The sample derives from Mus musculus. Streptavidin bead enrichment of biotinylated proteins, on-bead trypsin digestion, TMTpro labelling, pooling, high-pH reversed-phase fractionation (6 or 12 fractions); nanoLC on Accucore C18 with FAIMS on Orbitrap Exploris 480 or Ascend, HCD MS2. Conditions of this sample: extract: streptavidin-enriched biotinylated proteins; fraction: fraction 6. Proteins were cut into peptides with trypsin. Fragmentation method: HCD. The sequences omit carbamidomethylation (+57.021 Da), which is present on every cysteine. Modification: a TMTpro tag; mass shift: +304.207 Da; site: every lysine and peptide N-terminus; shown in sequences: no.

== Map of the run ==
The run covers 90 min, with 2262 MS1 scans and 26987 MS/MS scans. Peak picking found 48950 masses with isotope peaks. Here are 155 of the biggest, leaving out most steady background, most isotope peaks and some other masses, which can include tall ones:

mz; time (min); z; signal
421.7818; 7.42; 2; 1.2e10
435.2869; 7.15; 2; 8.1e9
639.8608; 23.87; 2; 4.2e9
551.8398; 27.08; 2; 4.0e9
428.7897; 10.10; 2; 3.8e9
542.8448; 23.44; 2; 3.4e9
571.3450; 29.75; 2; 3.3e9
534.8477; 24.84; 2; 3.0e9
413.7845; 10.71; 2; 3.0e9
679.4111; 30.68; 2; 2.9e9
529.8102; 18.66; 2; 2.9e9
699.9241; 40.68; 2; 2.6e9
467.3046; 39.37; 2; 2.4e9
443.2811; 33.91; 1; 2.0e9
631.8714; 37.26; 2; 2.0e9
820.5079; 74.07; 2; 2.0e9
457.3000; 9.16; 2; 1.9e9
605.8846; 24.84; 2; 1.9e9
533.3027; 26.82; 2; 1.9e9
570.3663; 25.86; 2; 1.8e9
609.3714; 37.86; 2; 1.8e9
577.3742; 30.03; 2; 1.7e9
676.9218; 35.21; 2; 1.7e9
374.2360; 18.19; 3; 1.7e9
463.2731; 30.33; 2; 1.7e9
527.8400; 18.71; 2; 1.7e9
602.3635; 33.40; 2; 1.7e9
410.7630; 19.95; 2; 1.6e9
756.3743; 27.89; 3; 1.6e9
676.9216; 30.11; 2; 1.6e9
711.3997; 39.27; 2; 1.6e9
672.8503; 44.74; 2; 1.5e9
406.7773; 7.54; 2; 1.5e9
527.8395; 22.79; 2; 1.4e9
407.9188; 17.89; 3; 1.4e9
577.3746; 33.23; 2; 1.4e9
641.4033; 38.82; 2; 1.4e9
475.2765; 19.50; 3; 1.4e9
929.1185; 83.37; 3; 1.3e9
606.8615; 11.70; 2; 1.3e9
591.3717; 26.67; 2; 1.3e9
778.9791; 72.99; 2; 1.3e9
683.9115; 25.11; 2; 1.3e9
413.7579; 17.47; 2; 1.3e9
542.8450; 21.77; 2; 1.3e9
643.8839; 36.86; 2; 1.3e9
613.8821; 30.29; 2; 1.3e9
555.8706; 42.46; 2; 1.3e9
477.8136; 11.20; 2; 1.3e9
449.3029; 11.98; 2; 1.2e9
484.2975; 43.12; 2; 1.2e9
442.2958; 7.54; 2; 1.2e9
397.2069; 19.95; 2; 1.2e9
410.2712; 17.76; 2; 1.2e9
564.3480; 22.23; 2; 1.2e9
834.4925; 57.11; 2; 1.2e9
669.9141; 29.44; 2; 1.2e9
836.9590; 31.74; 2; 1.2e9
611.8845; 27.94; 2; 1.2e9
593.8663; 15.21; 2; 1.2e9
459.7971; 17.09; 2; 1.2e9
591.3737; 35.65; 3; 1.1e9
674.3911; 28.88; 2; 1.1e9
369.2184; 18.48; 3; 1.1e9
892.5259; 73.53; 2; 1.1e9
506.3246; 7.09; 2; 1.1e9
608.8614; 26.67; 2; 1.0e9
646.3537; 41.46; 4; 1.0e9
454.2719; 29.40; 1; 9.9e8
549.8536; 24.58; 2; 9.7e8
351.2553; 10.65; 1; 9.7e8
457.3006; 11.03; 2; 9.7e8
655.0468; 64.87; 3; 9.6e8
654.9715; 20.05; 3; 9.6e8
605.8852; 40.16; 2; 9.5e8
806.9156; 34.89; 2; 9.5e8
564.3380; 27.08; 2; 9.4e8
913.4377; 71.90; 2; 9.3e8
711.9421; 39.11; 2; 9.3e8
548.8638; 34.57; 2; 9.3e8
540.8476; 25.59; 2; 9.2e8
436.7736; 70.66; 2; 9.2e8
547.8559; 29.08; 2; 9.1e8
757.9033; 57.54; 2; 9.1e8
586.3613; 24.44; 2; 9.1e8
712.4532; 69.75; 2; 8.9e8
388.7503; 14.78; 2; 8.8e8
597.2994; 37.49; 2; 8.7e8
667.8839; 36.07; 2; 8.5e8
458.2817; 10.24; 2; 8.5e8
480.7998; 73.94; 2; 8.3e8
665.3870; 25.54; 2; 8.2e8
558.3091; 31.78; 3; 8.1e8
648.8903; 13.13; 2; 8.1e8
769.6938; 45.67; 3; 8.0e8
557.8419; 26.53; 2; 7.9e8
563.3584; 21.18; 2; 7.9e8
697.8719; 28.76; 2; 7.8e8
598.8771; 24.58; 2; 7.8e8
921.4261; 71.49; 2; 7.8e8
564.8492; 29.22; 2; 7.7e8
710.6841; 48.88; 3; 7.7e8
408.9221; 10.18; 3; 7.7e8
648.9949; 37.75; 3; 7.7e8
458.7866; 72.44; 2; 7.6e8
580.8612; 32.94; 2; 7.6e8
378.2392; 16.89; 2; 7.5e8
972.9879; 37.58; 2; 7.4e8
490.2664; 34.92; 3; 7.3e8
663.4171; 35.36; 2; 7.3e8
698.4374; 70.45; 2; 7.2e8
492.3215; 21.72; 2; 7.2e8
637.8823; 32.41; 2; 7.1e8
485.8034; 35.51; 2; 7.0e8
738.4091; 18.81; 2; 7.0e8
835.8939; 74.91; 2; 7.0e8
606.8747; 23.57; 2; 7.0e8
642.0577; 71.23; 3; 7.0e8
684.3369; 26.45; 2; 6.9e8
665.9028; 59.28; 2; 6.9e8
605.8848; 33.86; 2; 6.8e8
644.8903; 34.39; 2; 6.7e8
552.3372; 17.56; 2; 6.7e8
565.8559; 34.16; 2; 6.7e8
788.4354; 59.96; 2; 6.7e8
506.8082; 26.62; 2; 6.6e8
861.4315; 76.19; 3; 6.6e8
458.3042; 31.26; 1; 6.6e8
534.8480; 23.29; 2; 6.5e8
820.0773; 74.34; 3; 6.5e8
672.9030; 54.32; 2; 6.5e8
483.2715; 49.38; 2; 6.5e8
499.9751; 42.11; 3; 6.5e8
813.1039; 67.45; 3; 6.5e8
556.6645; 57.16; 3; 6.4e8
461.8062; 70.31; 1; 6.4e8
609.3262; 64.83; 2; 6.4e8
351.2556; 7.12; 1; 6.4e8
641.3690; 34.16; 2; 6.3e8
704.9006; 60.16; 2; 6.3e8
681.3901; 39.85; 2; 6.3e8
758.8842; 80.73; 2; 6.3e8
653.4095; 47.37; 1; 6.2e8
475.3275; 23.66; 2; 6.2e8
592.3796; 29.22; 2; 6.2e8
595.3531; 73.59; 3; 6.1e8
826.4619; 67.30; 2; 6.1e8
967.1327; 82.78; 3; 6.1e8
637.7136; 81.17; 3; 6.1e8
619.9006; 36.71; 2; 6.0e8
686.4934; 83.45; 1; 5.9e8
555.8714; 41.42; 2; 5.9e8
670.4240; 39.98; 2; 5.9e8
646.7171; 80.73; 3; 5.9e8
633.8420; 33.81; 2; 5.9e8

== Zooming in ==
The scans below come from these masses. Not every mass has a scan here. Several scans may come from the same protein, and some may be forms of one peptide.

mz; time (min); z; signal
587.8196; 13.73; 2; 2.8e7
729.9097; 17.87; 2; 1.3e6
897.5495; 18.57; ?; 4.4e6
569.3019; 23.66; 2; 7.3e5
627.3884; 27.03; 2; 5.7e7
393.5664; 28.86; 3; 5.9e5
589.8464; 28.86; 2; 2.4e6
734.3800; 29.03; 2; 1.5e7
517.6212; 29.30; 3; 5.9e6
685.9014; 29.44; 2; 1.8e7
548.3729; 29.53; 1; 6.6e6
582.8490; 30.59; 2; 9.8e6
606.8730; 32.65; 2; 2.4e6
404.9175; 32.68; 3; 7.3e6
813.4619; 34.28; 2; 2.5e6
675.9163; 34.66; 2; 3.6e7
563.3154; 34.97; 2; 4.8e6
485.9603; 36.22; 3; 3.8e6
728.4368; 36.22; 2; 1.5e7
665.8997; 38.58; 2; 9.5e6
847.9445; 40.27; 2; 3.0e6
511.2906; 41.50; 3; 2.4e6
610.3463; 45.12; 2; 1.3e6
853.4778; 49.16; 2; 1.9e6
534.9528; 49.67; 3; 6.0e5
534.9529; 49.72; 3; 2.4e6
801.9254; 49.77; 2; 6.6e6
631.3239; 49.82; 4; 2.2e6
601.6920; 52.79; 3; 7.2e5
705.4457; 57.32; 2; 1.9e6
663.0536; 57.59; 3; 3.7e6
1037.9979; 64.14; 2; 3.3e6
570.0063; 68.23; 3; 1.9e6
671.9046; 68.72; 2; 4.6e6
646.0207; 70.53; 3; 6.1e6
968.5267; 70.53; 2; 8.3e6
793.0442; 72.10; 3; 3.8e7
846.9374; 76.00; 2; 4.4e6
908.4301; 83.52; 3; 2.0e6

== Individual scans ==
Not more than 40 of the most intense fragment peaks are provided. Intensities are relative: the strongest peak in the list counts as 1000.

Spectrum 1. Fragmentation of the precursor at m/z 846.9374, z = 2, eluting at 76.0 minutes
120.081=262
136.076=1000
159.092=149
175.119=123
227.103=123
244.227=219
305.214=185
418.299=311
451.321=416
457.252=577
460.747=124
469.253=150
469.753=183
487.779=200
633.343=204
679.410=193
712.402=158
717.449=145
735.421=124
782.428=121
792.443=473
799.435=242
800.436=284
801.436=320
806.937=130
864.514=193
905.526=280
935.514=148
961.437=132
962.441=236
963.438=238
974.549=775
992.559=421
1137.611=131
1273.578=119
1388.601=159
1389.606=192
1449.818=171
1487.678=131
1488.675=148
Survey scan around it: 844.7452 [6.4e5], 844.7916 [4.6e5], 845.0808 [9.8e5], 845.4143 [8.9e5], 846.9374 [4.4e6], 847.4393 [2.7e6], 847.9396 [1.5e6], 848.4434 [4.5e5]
Marked peaks:
136.076 immonium Y
974.549 b7-H2O
792.443 b5
992.559 b7
418.299 b1
905.526 b6
305.214 intact tag
1137.611 b8-H2O
735.421 b4
Likeliest peptide: ITDTGLSYLSTMS (0.75); alternatively something unlisted (0.25)
Protein: F-box/LRR-repeat protein 16 (Fbxl16, A2RT62), if the peptide is right

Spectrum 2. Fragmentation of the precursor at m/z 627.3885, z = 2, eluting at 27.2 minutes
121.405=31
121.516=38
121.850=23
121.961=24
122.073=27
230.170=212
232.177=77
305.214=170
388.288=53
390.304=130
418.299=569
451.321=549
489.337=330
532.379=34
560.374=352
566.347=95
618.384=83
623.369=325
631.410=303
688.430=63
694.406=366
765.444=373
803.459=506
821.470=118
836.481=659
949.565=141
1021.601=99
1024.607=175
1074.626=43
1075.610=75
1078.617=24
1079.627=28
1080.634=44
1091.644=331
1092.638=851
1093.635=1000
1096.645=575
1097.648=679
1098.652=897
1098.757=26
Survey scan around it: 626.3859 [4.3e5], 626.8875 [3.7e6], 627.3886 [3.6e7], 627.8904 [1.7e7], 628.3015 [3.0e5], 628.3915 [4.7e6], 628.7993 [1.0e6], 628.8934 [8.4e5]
Marked peaks:
836.481 y6
418.299 b1
451.321 y1
803.459 b6
765.444 y5
694.406 y4
560.374 b3
489.337 b2
623.369 y3
631.410 b4
305.214 intact tag
390.304 a1
566.347 y2
618.384 p-H2O++
688.430 b5
532.379 a3
Likeliest peptide: LAAAGDK (0.99)
Protein: Thioredoxin (Txn, P10639)

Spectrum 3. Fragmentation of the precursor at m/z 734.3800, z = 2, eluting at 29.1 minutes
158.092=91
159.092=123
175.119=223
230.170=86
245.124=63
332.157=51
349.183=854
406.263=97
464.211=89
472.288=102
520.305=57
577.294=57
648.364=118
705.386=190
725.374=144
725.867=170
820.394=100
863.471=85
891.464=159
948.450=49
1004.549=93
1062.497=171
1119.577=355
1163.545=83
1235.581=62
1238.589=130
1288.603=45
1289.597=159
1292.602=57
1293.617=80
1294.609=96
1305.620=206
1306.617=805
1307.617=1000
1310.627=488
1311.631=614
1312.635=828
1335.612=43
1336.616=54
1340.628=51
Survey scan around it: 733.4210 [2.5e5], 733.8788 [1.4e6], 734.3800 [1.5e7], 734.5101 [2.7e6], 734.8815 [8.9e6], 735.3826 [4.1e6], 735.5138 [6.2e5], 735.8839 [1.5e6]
Marked peaks:
349.183 y3
1119.577 b7
175.119 y1
705.386 b4
1062.497 y9
725.867 p-NH3++
891.464 b5
725.374 p-H2O++
159.092 immonium W
648.364 b3
820.394 y7
406.263 b1
1004.549 b6
158.092 y1-NH3
464.211 y4
863.471 a5
245.124 y2-NH3
520.305 b2
577.294 y5
332.157 y3-NH3
948.450 y8
Likeliest peptide: TNQGWLDSSR (0.99)
Protein: Fermitin family homolog 2 (Fermt2, Q8CIB5)

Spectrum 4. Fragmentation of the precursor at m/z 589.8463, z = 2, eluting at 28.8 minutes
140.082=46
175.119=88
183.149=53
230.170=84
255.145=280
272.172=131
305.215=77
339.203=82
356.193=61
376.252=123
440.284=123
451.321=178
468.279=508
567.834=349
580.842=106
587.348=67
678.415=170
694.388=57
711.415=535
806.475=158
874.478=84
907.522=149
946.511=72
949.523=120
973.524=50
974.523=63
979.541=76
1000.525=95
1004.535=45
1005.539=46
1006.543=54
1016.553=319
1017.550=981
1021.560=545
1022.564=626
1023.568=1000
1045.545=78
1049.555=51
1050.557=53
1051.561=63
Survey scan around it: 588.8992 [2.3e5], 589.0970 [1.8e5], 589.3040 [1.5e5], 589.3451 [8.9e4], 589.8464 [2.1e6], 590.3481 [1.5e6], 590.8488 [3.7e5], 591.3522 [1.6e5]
Marked peaks:
711.415 y6
468.279 b1
255.145 y2-NH3
678.415 b3
806.475 b4
907.522 b5
272.172 y2
440.284 a1
580.842 p-H2O++
175.119 y1
339.203 internal PIQ
305.215 intact tag
356.193 y3-NH3
694.388 y6-NH3
Likeliest peptide: YPIQTPR (0.99)
Protein: Neurocan core protein (Ncan, P55066)

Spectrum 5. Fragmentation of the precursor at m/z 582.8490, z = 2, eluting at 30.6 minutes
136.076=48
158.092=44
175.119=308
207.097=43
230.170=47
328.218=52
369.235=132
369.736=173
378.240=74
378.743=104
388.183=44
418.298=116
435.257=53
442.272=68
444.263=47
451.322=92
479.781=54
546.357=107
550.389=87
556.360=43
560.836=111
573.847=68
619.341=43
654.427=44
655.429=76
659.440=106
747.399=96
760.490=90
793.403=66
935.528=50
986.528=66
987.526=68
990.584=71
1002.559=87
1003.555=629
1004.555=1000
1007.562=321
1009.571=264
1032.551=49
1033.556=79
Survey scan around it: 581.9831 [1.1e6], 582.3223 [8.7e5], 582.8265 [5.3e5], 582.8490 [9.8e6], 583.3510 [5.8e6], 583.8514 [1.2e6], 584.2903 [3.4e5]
Marked peaks:
175.119 y1
418.298 b1
546.357 b2
659.440 b3
747.399 y6
760.490 b4
990.584 b6
573.847 p-H2O++
388.183 y3-NH3
158.092 y1-NH3
619.341 y5
Likeliest peptide: LQLTTER (0.99)
Protein: Cullin-5 (Cul5, Q9D5V5)

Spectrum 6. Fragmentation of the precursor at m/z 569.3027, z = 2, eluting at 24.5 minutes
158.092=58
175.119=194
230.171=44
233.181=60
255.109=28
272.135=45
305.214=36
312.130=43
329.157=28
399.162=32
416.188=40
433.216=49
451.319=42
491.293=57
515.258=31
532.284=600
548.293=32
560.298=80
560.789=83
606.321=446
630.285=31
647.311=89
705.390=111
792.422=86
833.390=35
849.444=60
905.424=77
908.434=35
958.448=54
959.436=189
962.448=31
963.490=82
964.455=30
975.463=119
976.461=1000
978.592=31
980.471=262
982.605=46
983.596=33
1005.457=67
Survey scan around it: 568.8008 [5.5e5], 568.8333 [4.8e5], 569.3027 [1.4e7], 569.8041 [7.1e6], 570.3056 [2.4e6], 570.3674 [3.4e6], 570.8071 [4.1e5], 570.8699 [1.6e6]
Marked peaks:
532.284 y5
606.321 b2
175.119 y1
705.390 b3
647.311 y6
792.422 b4
560.789 p-NH3++
963.490 b6
560.298 p-H2O++
849.444 b5
158.092 y1-NH3
491.293 b1
433.216 y4
272.135 y2-NH3
416.188 y4-NH3
305.214 intact tag
515.258 y5-NH3
630.285 y6-NH3
329.157 y3-NH3
Likeliest peptide: WDVSGNR (0.99)
Protein: Bifunctional glutamate/proline--tRNA ligase (Eprs1, Q8CGC7)

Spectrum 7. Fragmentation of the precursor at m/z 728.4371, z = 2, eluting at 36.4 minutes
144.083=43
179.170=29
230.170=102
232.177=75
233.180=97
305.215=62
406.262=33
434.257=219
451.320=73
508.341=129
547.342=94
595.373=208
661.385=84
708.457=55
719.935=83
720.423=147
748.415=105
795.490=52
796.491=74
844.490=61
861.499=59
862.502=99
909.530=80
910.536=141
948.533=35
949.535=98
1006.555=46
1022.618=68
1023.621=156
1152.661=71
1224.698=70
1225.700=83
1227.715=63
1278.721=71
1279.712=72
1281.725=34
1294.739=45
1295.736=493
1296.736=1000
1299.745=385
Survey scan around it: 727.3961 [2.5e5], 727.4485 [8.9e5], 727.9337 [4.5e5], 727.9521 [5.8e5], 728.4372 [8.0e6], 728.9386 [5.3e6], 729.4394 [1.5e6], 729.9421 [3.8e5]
Marked peaks:
434.257 b1
595.373 y3
720.423 a4
508.341 y2
748.415 b4
547.342 b2
661.385 b3
909.530 y6
451.320 y1
1022.618 y7
305.215 intact tag
861.499 b5
708.457 y4
795.490 y5
948.533 b6
406.262 a1
Likeliest peptide: EINSLSGK (0.99)
Protein: Coiled-coil domain-containing protein 22 (Ccdc22, Q9JIG7)

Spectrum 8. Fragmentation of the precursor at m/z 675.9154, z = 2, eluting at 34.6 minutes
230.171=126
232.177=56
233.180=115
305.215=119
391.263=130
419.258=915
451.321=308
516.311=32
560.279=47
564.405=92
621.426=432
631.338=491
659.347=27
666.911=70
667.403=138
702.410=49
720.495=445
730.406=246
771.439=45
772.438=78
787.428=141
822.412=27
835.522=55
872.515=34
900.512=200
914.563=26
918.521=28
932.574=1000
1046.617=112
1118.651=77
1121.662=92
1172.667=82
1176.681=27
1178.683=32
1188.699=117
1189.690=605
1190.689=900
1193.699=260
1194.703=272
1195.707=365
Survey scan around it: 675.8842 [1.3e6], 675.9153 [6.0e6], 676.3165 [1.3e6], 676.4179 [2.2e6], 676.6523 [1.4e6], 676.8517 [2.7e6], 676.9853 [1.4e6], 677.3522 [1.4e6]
Marked peaks:
932.574 y6
419.258 b1
631.338 b3
720.495 y4
621.426 y3
451.321 y1
730.406 b4
900.512 b6
787.428 b5
667.403 p-NH3++
391.263 a1
305.215 intact tag
564.405 y2
666.911 p-H2O++
835.522 y5
702.410 a4
872.515 a6
516.311 b2
914.563 y6-H2O
Likeliest peptide: NPDVGLK (0.99)
Protein: Bifunctional glutamate/proline--tRNA ligase (Eprs1, Q8CGC7)

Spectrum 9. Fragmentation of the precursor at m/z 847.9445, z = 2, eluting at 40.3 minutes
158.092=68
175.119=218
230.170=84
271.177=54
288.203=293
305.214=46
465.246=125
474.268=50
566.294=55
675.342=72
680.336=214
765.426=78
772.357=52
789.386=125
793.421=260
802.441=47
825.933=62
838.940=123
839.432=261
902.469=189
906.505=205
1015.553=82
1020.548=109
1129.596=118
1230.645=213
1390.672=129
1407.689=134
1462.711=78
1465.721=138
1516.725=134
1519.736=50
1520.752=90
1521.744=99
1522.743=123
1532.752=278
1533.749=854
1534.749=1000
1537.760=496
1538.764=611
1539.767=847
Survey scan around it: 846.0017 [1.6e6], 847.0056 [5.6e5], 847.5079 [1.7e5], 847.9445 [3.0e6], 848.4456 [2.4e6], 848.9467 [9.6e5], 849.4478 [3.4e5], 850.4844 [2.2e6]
Marked peaks:
288.203 y2
839.432 p-NH3++
793.421 b4
175.119 y1
680.336 b3
1230.645 y11
906.505 b5
902.469 y8
1407.689 b10
1390.672 b10-NH3
789.386 y7
465.246 b1
838.940 p-H2O++
1129.596 y10
1020.548 b6
1015.553 y9
765.426 a4
675.342 y6
158.092 y1-NH3
566.294 b2
271.177 y2-NH3
772.357 y7-NH3
474.268 y4
305.214 intact tag
Likeliest peptide: CTNILNSNGELR (0.99)
Protein: Calcium-transporting ATPase (Atp2b3, A2ALL9)

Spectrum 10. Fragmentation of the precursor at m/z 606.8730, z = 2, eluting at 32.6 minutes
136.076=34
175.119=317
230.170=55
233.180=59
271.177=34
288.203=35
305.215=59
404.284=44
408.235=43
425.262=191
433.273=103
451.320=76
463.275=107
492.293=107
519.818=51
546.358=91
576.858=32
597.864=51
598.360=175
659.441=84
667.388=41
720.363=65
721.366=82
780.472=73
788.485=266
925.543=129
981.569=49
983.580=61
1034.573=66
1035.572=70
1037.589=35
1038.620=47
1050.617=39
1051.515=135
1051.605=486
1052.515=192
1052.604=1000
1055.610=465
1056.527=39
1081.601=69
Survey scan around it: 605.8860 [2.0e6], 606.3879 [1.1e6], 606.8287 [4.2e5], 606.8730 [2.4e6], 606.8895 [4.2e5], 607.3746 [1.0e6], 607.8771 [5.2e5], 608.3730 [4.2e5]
Marked peaks:
175.119 y1
788.485 b4
425.262 y3
598.360 p-NH3++
925.543 b5
463.275 b5++
433.273 b1
546.358 b2
659.441 b3
780.472 y6
305.215 intact tag
597.864 p-H2O++
519.818 b6++
1038.620 b6
408.235 y3-NH3
667.388 y5
288.203 y2
271.177 y2-NH3
Likeliest peptide: QLIEHLR (0.99)
Protein: Coiled-coil domain-containing protein 22 (Ccdc22, Q9JIG7)

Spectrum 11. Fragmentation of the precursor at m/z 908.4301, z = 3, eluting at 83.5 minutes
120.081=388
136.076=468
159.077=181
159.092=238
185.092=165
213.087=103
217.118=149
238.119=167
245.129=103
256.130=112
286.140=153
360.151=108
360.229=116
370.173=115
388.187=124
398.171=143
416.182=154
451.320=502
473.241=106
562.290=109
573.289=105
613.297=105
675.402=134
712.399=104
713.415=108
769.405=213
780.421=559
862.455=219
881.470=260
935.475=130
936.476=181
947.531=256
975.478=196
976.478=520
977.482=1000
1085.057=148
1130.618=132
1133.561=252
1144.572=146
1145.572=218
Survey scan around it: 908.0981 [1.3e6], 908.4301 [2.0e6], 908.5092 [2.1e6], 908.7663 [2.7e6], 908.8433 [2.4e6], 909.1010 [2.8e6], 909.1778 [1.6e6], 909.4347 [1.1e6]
Marked peaks: no ion series assigned
Likeliest peptide: unknown

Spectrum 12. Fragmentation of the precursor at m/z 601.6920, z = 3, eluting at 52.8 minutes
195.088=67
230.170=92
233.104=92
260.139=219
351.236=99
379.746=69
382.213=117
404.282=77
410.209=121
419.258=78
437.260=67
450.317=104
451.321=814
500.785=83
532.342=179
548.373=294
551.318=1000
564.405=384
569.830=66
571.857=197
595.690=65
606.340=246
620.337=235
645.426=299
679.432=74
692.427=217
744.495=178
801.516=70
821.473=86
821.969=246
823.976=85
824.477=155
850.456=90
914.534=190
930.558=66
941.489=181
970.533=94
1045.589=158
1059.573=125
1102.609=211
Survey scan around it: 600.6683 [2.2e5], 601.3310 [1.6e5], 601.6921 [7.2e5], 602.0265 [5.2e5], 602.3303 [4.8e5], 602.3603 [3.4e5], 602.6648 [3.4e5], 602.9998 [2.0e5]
Marked peaks:
451.321 y1
564.405 y2
645.426 b3
620.337 b9++
1102.609 b8
532.342 b2
744.495 b4
1045.589 b7
1059.573 y7
351.236 y3++
419.258 b1
801.516 b5
379.746 y4++
195.088 internal GH
437.260 y5++
930.558 b6
595.690 p-H2O+++
Likeliest peptide: NLLVGEDGHIK (0.99)
Protein: Calcium/calmodulin-dependent protein kinase kinase 2 (Camkk2, Q8C078)

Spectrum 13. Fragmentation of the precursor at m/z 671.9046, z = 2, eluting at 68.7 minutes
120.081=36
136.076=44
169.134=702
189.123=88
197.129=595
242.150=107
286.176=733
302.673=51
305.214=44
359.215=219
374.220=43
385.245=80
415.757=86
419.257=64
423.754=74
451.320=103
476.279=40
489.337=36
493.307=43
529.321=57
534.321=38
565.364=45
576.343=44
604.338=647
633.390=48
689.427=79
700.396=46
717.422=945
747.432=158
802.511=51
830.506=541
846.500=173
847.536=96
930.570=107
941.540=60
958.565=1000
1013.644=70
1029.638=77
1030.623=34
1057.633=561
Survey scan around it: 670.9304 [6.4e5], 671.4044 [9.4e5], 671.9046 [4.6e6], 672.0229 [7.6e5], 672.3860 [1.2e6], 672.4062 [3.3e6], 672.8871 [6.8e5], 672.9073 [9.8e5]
Marked peaks:
958.565 b6
717.422 b4
286.176 y3
169.134 internal VP-CO
604.338 b3
197.129 internal VP
1057.633 b7
830.506 b5
242.150 internal QL
930.570 a6
189.123 y2
385.245 y4
689.427 a4
1029.638 a7
419.257 b1
941.540 b6-NH3
802.511 a5
700.396 b4-NH3
305.214 intact tag
576.343 a3
476.279 b2
Likeliest peptide: NGQLLQVPVA (0.99)
Protein: Calcium-transporting ATPase (Atp2b3, A2ALL9)

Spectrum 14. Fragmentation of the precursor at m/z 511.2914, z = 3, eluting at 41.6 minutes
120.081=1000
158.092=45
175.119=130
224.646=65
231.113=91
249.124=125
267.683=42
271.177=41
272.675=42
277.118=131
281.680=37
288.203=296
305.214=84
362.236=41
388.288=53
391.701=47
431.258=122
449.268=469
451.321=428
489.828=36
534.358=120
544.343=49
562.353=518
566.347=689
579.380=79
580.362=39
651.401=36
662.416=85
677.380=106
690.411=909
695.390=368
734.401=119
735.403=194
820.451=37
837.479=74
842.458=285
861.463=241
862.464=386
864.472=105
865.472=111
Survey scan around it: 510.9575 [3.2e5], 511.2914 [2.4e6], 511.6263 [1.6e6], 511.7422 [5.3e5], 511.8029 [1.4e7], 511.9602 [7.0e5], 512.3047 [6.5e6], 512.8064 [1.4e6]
Marked peaks:
120.081 immonium F
690.411 b4
566.347 y2
562.353 b3
449.268 b2
451.321 y1
695.390 y3
842.458 y4
277.118 internal FE
249.124 internal FE-CO
431.258 b2-H2O
534.358 a3
677.380 y3-H2O
662.416 a4
305.214 intact tag
837.479 b5
544.343 b3-H2O
362.236 b1
820.451 b5-NH3
Likeliest peptide: GSLQFEDK (0.99)
Protein: Cullin-5 (Cul5, Q9D5V5)

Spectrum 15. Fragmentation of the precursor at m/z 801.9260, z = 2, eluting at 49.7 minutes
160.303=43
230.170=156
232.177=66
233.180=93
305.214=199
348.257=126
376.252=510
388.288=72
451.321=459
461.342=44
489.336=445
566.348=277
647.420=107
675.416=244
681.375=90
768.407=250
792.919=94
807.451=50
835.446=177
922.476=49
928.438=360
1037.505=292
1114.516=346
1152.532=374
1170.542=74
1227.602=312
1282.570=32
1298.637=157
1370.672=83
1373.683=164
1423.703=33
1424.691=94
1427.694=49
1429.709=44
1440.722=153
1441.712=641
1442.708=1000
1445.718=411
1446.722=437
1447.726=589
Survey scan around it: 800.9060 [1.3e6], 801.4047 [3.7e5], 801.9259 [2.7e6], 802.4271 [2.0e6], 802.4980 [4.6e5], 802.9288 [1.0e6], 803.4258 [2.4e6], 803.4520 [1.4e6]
Marked peaks:
376.252 b1
451.321 y1
489.336 b2
1152.532 b7
928.438 y5
1114.516 y6
1227.602 y7
1037.505 b6
566.348 y2
768.407 y4
675.416 b3
305.214 intact tag
835.446 b4
348.257 a1
647.420 a3
792.919 p-H2O++
681.375 y3
807.451 a4
922.476 b5
461.342 a2
Likeliest peptide: ALWCSDDK (0.99)
Protein: Serine-threonine kinase receptor-associated protein (Strap, Q9Z1Z2)

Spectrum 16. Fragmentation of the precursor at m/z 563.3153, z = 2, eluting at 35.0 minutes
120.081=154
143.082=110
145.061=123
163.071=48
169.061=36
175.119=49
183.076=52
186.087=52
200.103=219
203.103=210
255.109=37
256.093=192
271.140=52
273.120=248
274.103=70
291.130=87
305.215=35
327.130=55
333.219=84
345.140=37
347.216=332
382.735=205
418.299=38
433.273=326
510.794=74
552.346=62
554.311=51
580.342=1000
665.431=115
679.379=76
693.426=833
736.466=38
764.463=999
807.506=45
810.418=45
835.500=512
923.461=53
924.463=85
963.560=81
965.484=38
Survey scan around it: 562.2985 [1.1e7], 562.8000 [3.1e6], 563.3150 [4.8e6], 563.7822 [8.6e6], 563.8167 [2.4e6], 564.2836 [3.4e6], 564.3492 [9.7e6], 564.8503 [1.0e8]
Marked peaks:
580.342 b2
764.463 b4
693.426 b3
835.500 b5
433.273 b1
273.120 y3-H2O
200.103 internal AQ
120.081 immonium F
145.061 y2-H2O
665.431 a3
143.082 internal AA
291.130 y3
963.560 b6
274.103 y3-NH3
552.346 a2
186.087 internal QG
271.140 internal AAQ
554.311 p-H2O++
163.071 y2
807.506 a5
736.466 a4
345.140 y4-NH3
305.215 intact tag
Likeliest peptide: QFIAAQGS (0.99)
Protein: Bifunctional glutamate/proline--tRNA ligase (Eprs1, Q8CGC7)

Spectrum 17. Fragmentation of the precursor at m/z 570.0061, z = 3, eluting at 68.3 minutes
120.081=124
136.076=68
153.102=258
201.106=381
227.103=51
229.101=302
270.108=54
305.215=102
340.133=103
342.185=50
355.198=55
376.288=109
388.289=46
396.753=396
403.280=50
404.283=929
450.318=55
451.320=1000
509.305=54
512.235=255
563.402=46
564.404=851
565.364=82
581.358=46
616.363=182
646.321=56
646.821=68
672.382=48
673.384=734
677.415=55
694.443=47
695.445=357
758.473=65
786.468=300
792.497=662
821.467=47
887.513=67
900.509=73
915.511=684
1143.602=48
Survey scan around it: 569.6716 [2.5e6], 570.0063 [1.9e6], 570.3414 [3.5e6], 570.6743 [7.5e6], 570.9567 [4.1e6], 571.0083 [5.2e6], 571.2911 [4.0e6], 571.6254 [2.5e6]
Marked peaks:
451.320 y1
404.283 b1
564.404 y2
673.384 b4
915.511 b6
792.497 y4
396.753 y4++
201.106 internal PM-CO
695.445 y3
229.101 internal PM
786.468 b5
512.235 internal PN(+0.98)GIE
616.363 b3
376.288 a1
305.215 intact tag
887.513 a6
758.473 a5
509.305 y6-NH3++
270.108 internal PN(+0.98)G
227.103 internal EP
342.185 internal PML
1143.602 b8
Likeliest peptide: VPN(+0.98)GIEPMLK with an M+1 precursor (0.90)
Protein: Cullin-5 (Cul5, Q9D5V5)

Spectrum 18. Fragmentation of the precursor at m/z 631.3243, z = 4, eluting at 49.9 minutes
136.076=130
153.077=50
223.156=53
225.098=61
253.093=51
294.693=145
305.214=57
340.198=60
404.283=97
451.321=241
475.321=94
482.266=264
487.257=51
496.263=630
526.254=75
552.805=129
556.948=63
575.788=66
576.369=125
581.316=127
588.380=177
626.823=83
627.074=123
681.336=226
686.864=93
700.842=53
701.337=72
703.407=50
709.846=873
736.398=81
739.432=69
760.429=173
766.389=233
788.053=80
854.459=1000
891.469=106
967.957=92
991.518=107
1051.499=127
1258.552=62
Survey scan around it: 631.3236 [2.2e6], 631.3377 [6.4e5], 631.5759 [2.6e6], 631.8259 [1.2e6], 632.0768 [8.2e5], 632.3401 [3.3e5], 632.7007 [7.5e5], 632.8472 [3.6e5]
Marked peaks:
854.459 b5
709.846 y10++
496.263 b6++
451.321 y1
766.389 y11++
681.336 y9++
588.380 y2
760.429 y4
294.693 y2++
136.076 immonium Y
552.805 b7++
1051.499 y6
581.316 b8++
576.369 b3
627.074 p-NH3++++
991.518 b6
891.469 y5
404.283 b1
475.321 b2
686.864 b10++
967.957 b15++
626.823 p-H2O++++
736.398 b11++
526.254 y6++
701.337 y10-NH3++
739.432 b4
575.788 y7++
556.948 y12+++
225.098 internal DH-CO
305.214 intact tag
700.842 y10-H2O++
487.257 b6-H2O++
253.093 internal DH
703.407 y3
Likeliest peptide: VATYDHIGPNVCMGDHK (0.99)
Protein: Inositol polyphosphate-5-phosphatase A (Inpp5a, Q7TNC9)

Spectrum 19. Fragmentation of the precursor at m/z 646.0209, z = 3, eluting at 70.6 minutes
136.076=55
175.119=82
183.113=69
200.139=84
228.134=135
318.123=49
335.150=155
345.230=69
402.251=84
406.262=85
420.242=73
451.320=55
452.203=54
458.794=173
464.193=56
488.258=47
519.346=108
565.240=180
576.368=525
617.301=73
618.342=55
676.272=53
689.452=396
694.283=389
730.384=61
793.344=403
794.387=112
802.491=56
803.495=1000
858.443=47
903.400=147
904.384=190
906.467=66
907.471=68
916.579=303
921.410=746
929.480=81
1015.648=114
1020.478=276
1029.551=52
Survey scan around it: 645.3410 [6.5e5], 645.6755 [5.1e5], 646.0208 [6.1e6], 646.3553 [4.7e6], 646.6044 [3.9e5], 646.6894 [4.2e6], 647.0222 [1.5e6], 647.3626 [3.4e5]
Marked peaks:
803.495 b5
921.410 y7
576.368 b3
793.344 y6
689.452 b4
694.283 y5
916.579 b6
1020.478 y8
904.384 y7-NH3
565.240 y4
335.150 y2
903.400 y7-H2O
228.134 internal IN
1015.648 b7
519.346 b2
406.262 b1
200.139 internal IN-CO
175.119 y1
464.193 y3
452.203 y7-H2O++
676.272 y5-H2O
318.123 y2-NH3
Likeliest peptide: TLGINLVQVETECR (0.99)
Protein: Coiled-coil domain-containing protein 22 (Ccdc22, Q9JIG7)

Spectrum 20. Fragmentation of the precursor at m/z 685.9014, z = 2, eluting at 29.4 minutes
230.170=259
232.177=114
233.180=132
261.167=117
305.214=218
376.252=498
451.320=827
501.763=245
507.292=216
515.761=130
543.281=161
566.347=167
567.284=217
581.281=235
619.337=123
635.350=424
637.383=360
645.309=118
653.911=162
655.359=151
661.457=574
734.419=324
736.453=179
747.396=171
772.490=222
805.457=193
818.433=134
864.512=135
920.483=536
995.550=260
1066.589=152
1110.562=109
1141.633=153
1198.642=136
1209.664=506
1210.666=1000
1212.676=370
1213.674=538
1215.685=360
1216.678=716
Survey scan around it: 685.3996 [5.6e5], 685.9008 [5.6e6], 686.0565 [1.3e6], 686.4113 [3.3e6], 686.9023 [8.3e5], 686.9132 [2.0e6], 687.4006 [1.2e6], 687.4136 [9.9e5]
Marked peaks:
451.320 y1
920.483 b6
376.252 b1
635.350 b3
637.383 y3
734.419 b4
995.550 y6
305.214 intact tag
507.292 b2
805.457 b5
736.453 y4
566.347 y2
864.512 y5
Likeliest peptide: AMQVADK (0.99)
Protein: Beta-catenin-like protein 1 (Ctnnbl1, Q9CWL8)

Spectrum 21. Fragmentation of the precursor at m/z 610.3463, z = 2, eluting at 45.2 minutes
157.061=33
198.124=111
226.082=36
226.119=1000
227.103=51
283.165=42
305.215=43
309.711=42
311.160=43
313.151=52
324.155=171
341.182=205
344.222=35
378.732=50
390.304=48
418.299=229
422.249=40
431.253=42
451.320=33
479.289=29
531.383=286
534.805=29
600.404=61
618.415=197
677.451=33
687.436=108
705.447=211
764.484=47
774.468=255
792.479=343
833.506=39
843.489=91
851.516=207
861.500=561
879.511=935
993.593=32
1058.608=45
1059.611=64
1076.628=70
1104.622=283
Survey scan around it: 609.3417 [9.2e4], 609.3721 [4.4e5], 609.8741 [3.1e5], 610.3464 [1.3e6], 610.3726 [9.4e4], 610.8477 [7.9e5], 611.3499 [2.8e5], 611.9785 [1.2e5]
Marked peaks:
226.119 y2-H2O
879.511 b6
861.500 b6-H2O
792.479 b5
531.383 b2
1104.622 b8
774.468 b5-H2O
418.299 b1
705.447 b4
851.516 a6
341.182 y3
618.415 b3
324.155 y3-NH3
687.436 b4-H2O
1076.628 a8
600.404 b3-H2O
313.151 internal SPQ
227.103 y2-NH3
390.304 a1
764.484 a5
305.215 intact tag
677.451 a4
Likeliest peptide: LLSSSSPQP (0.99)
Protein: Telomere length regulation protein TEL2 homolog (Telo2, Q9DC40)

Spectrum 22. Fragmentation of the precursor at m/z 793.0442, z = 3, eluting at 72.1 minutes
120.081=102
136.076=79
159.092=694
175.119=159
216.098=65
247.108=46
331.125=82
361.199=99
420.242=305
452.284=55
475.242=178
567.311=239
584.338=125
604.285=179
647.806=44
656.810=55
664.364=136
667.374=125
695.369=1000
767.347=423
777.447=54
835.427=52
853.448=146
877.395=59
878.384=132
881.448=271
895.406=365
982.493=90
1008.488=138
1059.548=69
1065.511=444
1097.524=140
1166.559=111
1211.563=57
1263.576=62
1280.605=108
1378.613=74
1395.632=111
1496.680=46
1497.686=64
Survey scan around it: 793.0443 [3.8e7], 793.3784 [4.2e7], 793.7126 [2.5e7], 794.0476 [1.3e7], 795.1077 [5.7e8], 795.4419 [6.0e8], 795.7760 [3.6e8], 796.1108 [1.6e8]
Marked peaks:
695.369 b3
159.092 immonium W
1065.511 y8
767.347 y5
895.406 y6
420.242 b1
881.448 b4
567.311 b2
604.285 y4
475.242 y3
175.119 y1
853.448 a4
1097.524 b6
1008.488 y7
878.384 y6-NH3
667.374 a3
1395.632 y11
1166.559 y9
1280.605 y10
120.081 immonium F
361.199 y2
982.493 b5
331.125 internal TDN
136.076 immonium Y
1378.613 y11-NH3
216.098 internal NT
1497.686 y12 M+1
1263.576 y10-NH3
877.395 y6-H2O
1211.563 b7
1496.680 y12
Likeliest peptide: DFQWTDNTGLQYENWR (0.99)
Protein: Neurocan core protein (Ncan, P55066)

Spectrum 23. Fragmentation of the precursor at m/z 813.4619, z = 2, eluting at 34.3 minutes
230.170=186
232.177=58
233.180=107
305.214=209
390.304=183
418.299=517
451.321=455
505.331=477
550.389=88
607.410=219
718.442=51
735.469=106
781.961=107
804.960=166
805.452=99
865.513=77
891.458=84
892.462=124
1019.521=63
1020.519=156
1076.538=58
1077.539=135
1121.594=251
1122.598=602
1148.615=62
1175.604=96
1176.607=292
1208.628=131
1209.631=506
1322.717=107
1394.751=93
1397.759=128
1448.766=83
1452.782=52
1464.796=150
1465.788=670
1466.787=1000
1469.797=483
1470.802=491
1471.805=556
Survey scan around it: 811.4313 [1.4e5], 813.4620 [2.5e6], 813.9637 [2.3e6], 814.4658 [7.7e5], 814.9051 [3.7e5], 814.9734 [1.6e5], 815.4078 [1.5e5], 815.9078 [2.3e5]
Marked peaks:
418.299 b1
505.331 b2
451.321 y1
1121.594 y7
607.410 y3
305.214 intact tag
390.304 a1
1208.628 y8
735.469 y4
1175.604 b8
550.389 y2
891.458 b5
1019.521 b6
1076.538 b7
718.442 y4-NH3
Likeliest peptide: LSPCEQGVK (0.99)
Protein: UPF0462 protein C4orf33 homolog (D3Ertd751e, Q8BGN2)

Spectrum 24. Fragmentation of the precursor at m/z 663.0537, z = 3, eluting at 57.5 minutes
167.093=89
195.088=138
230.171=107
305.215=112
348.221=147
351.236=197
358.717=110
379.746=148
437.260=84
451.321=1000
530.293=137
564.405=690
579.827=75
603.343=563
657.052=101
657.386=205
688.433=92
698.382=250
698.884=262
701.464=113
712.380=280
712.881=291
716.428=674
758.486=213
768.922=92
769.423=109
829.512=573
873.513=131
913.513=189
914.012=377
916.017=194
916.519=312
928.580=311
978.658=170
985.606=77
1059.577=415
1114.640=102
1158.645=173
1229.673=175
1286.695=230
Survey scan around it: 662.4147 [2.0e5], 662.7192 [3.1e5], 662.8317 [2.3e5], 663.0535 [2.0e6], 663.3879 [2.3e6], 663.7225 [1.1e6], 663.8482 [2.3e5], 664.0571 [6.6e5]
Compared with scan 12, this peptide measures about 184.09 Da heavier. The peaks in common include that scan's y1, y2, y3++, y4++, y5++ and y7. Shifted by that mass: scan 12's b1 to 603.343 (b3 here), b2 to 716.428 (b4 here), b3 to 829.512 (b5 here), b4 to 928.580 (b6 here), b5 to 985.606 (b7 here).
Marked peaks:
451.321 y1
564.405 y2
716.428 b4
829.512 b5
603.343 b3
1059.577 y7
928.580 b6
712.881 b11++ M+1
712.380 b11++
1286.695 b10
758.486 y4
657.386 p-NH3+++
351.236 y3++
1229.673 b9
1158.645 y8
379.746 y4++
195.088 internal GH
530.293 y7++
873.513 y5
701.464 y3
305.215 intact tag
769.423 b12++ M+1
1114.640 b8
657.052 p-H2O+++
768.922 b12++
688.433 a4
167.093 internal GH-CO
437.260 y5++
985.606 b7
579.827 y8++
Likeliest peptide: PSNLLVGEDGHIK (0.99)
Protein: Calcium/calmodulin-dependent protein kinase kinase 2 (Camkk2, Q8C078)

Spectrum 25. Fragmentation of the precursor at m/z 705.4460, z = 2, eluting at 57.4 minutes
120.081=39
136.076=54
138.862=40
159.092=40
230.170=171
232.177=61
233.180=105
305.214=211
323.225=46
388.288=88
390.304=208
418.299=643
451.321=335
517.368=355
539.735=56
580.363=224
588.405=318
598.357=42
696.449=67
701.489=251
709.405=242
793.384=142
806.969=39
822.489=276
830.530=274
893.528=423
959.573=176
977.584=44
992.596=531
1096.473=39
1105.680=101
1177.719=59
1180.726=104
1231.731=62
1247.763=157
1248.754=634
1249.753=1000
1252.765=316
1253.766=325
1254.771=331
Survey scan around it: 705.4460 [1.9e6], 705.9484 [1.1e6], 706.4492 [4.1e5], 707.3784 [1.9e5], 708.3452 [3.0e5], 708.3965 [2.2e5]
Marked peaks:
418.299 b1
992.596 y6
893.528 y5
517.368 b2
451.321 y1
588.405 b3
822.489 y4
830.530 b5
701.489 b4
709.405 y3
580.363 y2
305.214 intact tag
390.304 a1
959.573 b6
Likeliest peptide: IVALEEK (0.98)
Protein: Nesprin-1 (Syne1, Q6ZWR6) (or a close relative)

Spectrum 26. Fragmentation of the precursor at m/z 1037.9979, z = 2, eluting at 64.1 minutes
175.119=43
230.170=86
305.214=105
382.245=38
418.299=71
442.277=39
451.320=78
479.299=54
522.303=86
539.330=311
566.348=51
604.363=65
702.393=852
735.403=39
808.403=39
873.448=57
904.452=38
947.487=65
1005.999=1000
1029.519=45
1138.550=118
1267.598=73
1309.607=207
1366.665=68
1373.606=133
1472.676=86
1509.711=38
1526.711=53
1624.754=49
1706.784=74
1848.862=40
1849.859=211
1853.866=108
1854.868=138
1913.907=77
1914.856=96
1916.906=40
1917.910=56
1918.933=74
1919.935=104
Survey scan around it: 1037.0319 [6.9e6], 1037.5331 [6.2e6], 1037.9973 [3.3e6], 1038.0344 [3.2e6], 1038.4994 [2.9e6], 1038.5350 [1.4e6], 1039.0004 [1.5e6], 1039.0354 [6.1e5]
Marked peaks: no ion series assigned
Likeliest peptide: unassigned

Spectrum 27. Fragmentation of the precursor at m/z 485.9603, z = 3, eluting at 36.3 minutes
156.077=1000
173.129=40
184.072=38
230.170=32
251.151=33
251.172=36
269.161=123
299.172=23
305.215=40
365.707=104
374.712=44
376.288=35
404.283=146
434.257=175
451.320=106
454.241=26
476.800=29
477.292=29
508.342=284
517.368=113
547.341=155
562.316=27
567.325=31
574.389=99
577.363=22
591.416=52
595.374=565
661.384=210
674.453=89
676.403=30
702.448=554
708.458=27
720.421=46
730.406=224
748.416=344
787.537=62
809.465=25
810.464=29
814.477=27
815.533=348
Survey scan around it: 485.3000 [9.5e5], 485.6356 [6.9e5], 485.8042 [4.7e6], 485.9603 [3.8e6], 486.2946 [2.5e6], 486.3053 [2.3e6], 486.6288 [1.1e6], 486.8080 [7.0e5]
Same neutral mass as scan 7, in a different charge state and at about the same time. Shared peaks include that scan's b1, b2, b3, b4, y1, y2, y3 and y4.
Marked peaks:
595.374 y3
748.416 b4
508.342 y2
730.406 b4-H2O
661.384 b3
434.257 b1
547.341 b2
451.320 y1
720.421 a4
305.215 intact tag
708.458 y4
577.363 y3-H2O
Likeliest peptide: EINSLSGK (0.99)
Protein: Coiled-coil domain-containing protein 22 (Ccdc22, Q9JIG7)

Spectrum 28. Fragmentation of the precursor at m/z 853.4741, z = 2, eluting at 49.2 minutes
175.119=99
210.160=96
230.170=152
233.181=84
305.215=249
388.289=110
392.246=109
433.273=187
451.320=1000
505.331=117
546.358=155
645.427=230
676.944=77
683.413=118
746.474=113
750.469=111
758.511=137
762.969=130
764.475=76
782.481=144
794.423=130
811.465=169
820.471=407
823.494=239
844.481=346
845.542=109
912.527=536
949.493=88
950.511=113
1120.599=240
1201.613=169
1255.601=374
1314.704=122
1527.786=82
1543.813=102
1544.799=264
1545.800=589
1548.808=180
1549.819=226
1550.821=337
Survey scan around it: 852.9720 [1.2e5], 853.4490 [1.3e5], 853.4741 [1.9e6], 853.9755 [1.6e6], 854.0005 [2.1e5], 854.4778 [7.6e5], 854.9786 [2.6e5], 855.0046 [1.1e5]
Marked peaks:
912.527 y9
305.215 intact tag
1201.613 y12
794.423 b5
1314.704 y13
505.331 b2
950.511 b7
392.246 b1
175.119 y1
Likeliest peptide: SLSSDGVLTVNGPR (0.85); alternatively something unlisted (0.15)
Protein: Alpha-crystallin B chain (Cryab, P23927)

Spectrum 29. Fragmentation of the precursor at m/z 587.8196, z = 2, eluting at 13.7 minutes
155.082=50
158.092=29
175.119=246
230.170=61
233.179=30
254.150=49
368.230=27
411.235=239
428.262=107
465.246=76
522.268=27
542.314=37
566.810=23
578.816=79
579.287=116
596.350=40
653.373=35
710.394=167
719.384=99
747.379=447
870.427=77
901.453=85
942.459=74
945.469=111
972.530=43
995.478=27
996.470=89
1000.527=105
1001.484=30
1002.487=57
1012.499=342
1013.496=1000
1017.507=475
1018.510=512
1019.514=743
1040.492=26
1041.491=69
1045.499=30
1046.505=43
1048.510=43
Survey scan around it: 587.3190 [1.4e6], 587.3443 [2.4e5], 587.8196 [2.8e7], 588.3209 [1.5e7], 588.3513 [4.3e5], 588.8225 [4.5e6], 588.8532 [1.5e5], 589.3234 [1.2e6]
Marked peaks:
747.379 b5
175.119 y1
411.235 y4-NH3
710.394 y8
579.287 b3
428.262 y4
1000.527 b8
719.384 a5
901.453 b7
578.816 p-H2O++
465.246 b1
254.150 internal PGV
972.530 a8
596.350 y6
653.373 y7
158.092 y1-NH3
522.268 b2
Likeliest peptide: CGGPAPGVR (0.99)
Protein: Neurocan core protein (Ncan, P55066)

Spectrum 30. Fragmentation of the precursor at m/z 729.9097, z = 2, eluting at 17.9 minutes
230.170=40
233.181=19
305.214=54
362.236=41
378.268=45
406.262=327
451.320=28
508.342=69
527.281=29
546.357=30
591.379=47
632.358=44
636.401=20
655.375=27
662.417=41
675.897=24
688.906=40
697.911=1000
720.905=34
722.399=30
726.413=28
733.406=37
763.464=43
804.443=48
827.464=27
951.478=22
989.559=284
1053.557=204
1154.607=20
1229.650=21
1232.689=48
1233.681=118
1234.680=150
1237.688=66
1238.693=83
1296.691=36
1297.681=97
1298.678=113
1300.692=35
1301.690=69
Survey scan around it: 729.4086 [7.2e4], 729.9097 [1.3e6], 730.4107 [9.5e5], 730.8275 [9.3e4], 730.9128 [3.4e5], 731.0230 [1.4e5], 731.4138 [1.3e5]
Marked peaks:
697.911 p-CH4SO++
406.262 b1
989.559 y7-CH4SO
1053.557 y7
508.342 y2
305.214 intact tag
804.443 b5
591.379 y3-CH4SO
378.268 a1
632.358 b3
763.464 y5-CH4SO
662.417 y4-CH4SO
733.406 b4
720.905 p-H2O++
527.281 y7++
726.413 y4
451.320 y1
827.464 y5
655.375 y3
951.478 b6
Likeliest peptide: TPETAM(+15.99)GK (0.99)
Protein: Neutral amino acid transporter A (Slc1a4, O35874)

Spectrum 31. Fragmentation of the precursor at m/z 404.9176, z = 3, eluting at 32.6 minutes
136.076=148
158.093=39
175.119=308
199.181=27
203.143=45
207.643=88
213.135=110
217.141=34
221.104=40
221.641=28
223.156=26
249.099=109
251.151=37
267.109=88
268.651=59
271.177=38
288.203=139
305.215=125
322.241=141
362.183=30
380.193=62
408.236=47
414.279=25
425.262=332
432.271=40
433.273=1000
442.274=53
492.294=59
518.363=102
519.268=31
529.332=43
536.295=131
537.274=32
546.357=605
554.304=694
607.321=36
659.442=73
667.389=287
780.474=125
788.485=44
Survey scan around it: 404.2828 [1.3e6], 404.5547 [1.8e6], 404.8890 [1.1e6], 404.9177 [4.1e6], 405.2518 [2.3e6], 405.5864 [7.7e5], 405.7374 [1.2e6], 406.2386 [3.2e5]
Same neutral mass as scan 10, at another charge and at about the same time. Shared peaks include that scan's b2, b3, b4, y1, y2, y3, y5 and y6.
Marked peaks:
433.273 b1
554.304 y4
546.357 b2
425.262 y3
175.119 y1
667.389 y5
288.203 y2
536.295 y4-H2O
305.215 intact tag
780.474 y6
213.135 y3++
249.099 internal EH-H2O
518.363 a2
267.109 internal EH
659.442 b3
380.193 internal IEH
268.651 y4-H2O++
408.236 y3-NH3
788.485 b4
529.332 b2-NH3
158.093 y1-NH3
271.177 y2-NH3
251.151 internal HL
537.274 y4-NH3
362.183 internal IEH-H2O
223.156 internal HL-CO
Likeliest peptide: QLIEHLR (0.99)
Protein: Coiled-coil domain-containing protein 22 (Ccdc22, Q9JIG7)

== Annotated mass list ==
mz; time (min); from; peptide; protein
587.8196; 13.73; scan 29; CGGPAPGVR; Ncan
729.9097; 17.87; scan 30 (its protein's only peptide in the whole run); TPETAM(+15.99)GK; Slc1a4 (rests on one peptide)
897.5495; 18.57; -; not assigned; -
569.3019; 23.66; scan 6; WDVSGNR; Eprs1
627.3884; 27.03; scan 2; LAAAGDK; Txn
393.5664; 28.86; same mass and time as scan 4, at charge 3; YPIQTPR; Ncan
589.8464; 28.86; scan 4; YPIQTPR; Ncan
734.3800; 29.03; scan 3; TNQGWLDSSR; Fermt2
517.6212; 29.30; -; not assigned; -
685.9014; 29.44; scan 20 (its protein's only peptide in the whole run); AMQVADK; Ctnnbl1 (rests on one peptide)
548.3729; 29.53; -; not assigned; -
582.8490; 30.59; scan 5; LQLTTER; Cul5
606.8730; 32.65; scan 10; QLIEHLR; Ccdc22
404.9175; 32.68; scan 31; QLIEHLR; Ccdc22
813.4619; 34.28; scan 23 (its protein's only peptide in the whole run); LSPCEQGVK; D3Ertd751e (rests on one peptide)
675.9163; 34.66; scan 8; NPDVGLK; Eprs1
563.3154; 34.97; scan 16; QFIAAQGS; Eprs1
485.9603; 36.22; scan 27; EINSLSGK; Ccdc22
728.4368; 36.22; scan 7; EINSLSGK; Ccdc22
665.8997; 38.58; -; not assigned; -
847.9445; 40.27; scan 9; CTNILNSNGELR; Atp2b3
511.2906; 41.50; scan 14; GSLQFEDK; Cul5
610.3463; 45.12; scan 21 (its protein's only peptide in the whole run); LLSSSSPQP; Telo2 (rests on one peptide)
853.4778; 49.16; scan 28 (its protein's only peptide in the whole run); SLSSDGVLTVNGPR; Cryab (rests on one peptide)
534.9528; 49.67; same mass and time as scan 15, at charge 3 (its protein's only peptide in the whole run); ALWCSDDK; Strap (rests on one peptide)
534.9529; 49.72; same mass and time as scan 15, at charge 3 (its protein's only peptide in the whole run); ALWCSDDK; Strap (rests on one peptide)
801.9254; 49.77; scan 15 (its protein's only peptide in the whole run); ALWCSDDK; Strap (rests on one peptide)
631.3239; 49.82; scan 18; VATYDHIGPNVCMGDHK; Inpp5a
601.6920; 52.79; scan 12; NLLVGEDGHIK; Camkk2
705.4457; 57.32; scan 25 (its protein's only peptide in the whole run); IVALEEK; Syne1 (or a close relative) (rests on one peptide)
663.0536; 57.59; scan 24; PSNLLVGEDGHIK; Camkk2
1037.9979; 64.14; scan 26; not assigned; -
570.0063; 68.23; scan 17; VPN(+0.98)GIEPMLK with an M+1 precursor; Cul5
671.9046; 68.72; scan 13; NGQLLQVPVA; Atp2b3
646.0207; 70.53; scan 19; TLGINLVQVETECR; Ccdc22
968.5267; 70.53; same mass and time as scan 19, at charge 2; TLGINLVQVETECR; Ccdc22
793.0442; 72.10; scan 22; DFQWTDNTGLQYENWR; Ncan
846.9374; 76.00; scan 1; ITDTGLSYLSTMS (uncertain); Fbxl16, if the peptide is right
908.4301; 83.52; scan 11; not assigned; -

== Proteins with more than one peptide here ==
- Scans 4, 22 and 29: 3 peptides of Neurocan core protein (Ncan, P55066). These scans cover residues 315-321, 324-332 and 1107-1122 of its 1268 residues.
- Scans 5, 14 and 17: 3 peptides of Cullin-5 (Cul5, Q9D5V5). These scans cover residues 11-18, 303-312 and 692-698 of its 780 residues.
- Scans 6, 8 and 16: 3 peptides of Bifunctional glutamate/proline--tRNA ligase (Eprs1, Q8CGC7). These scans cover residues 167-173, 473-480 and 536-542 of its 1512 residues.
- Scans 7, 10, 19, 27 and 31: 3 peptides of Coiled-coil domain-containing protein 22 (Ccdc22, Q9JIG7). These scans cover residues 251-257, 357-370 and 524-531 of its 627 residues.
- Scans 9 and 13: 2 peptides of Calcium-transporting ATPase (Atp2b3, A2ALL9). These scans cover residues 200-209 and 609-620 of its 1173 residues.
- Scans 12 and 24: 2 peptides of Calcium/calmodulin-dependent protein kinase kinase 2 (Camkk2, Q8C078). These scans cover residues 315-327 of its 588 residues.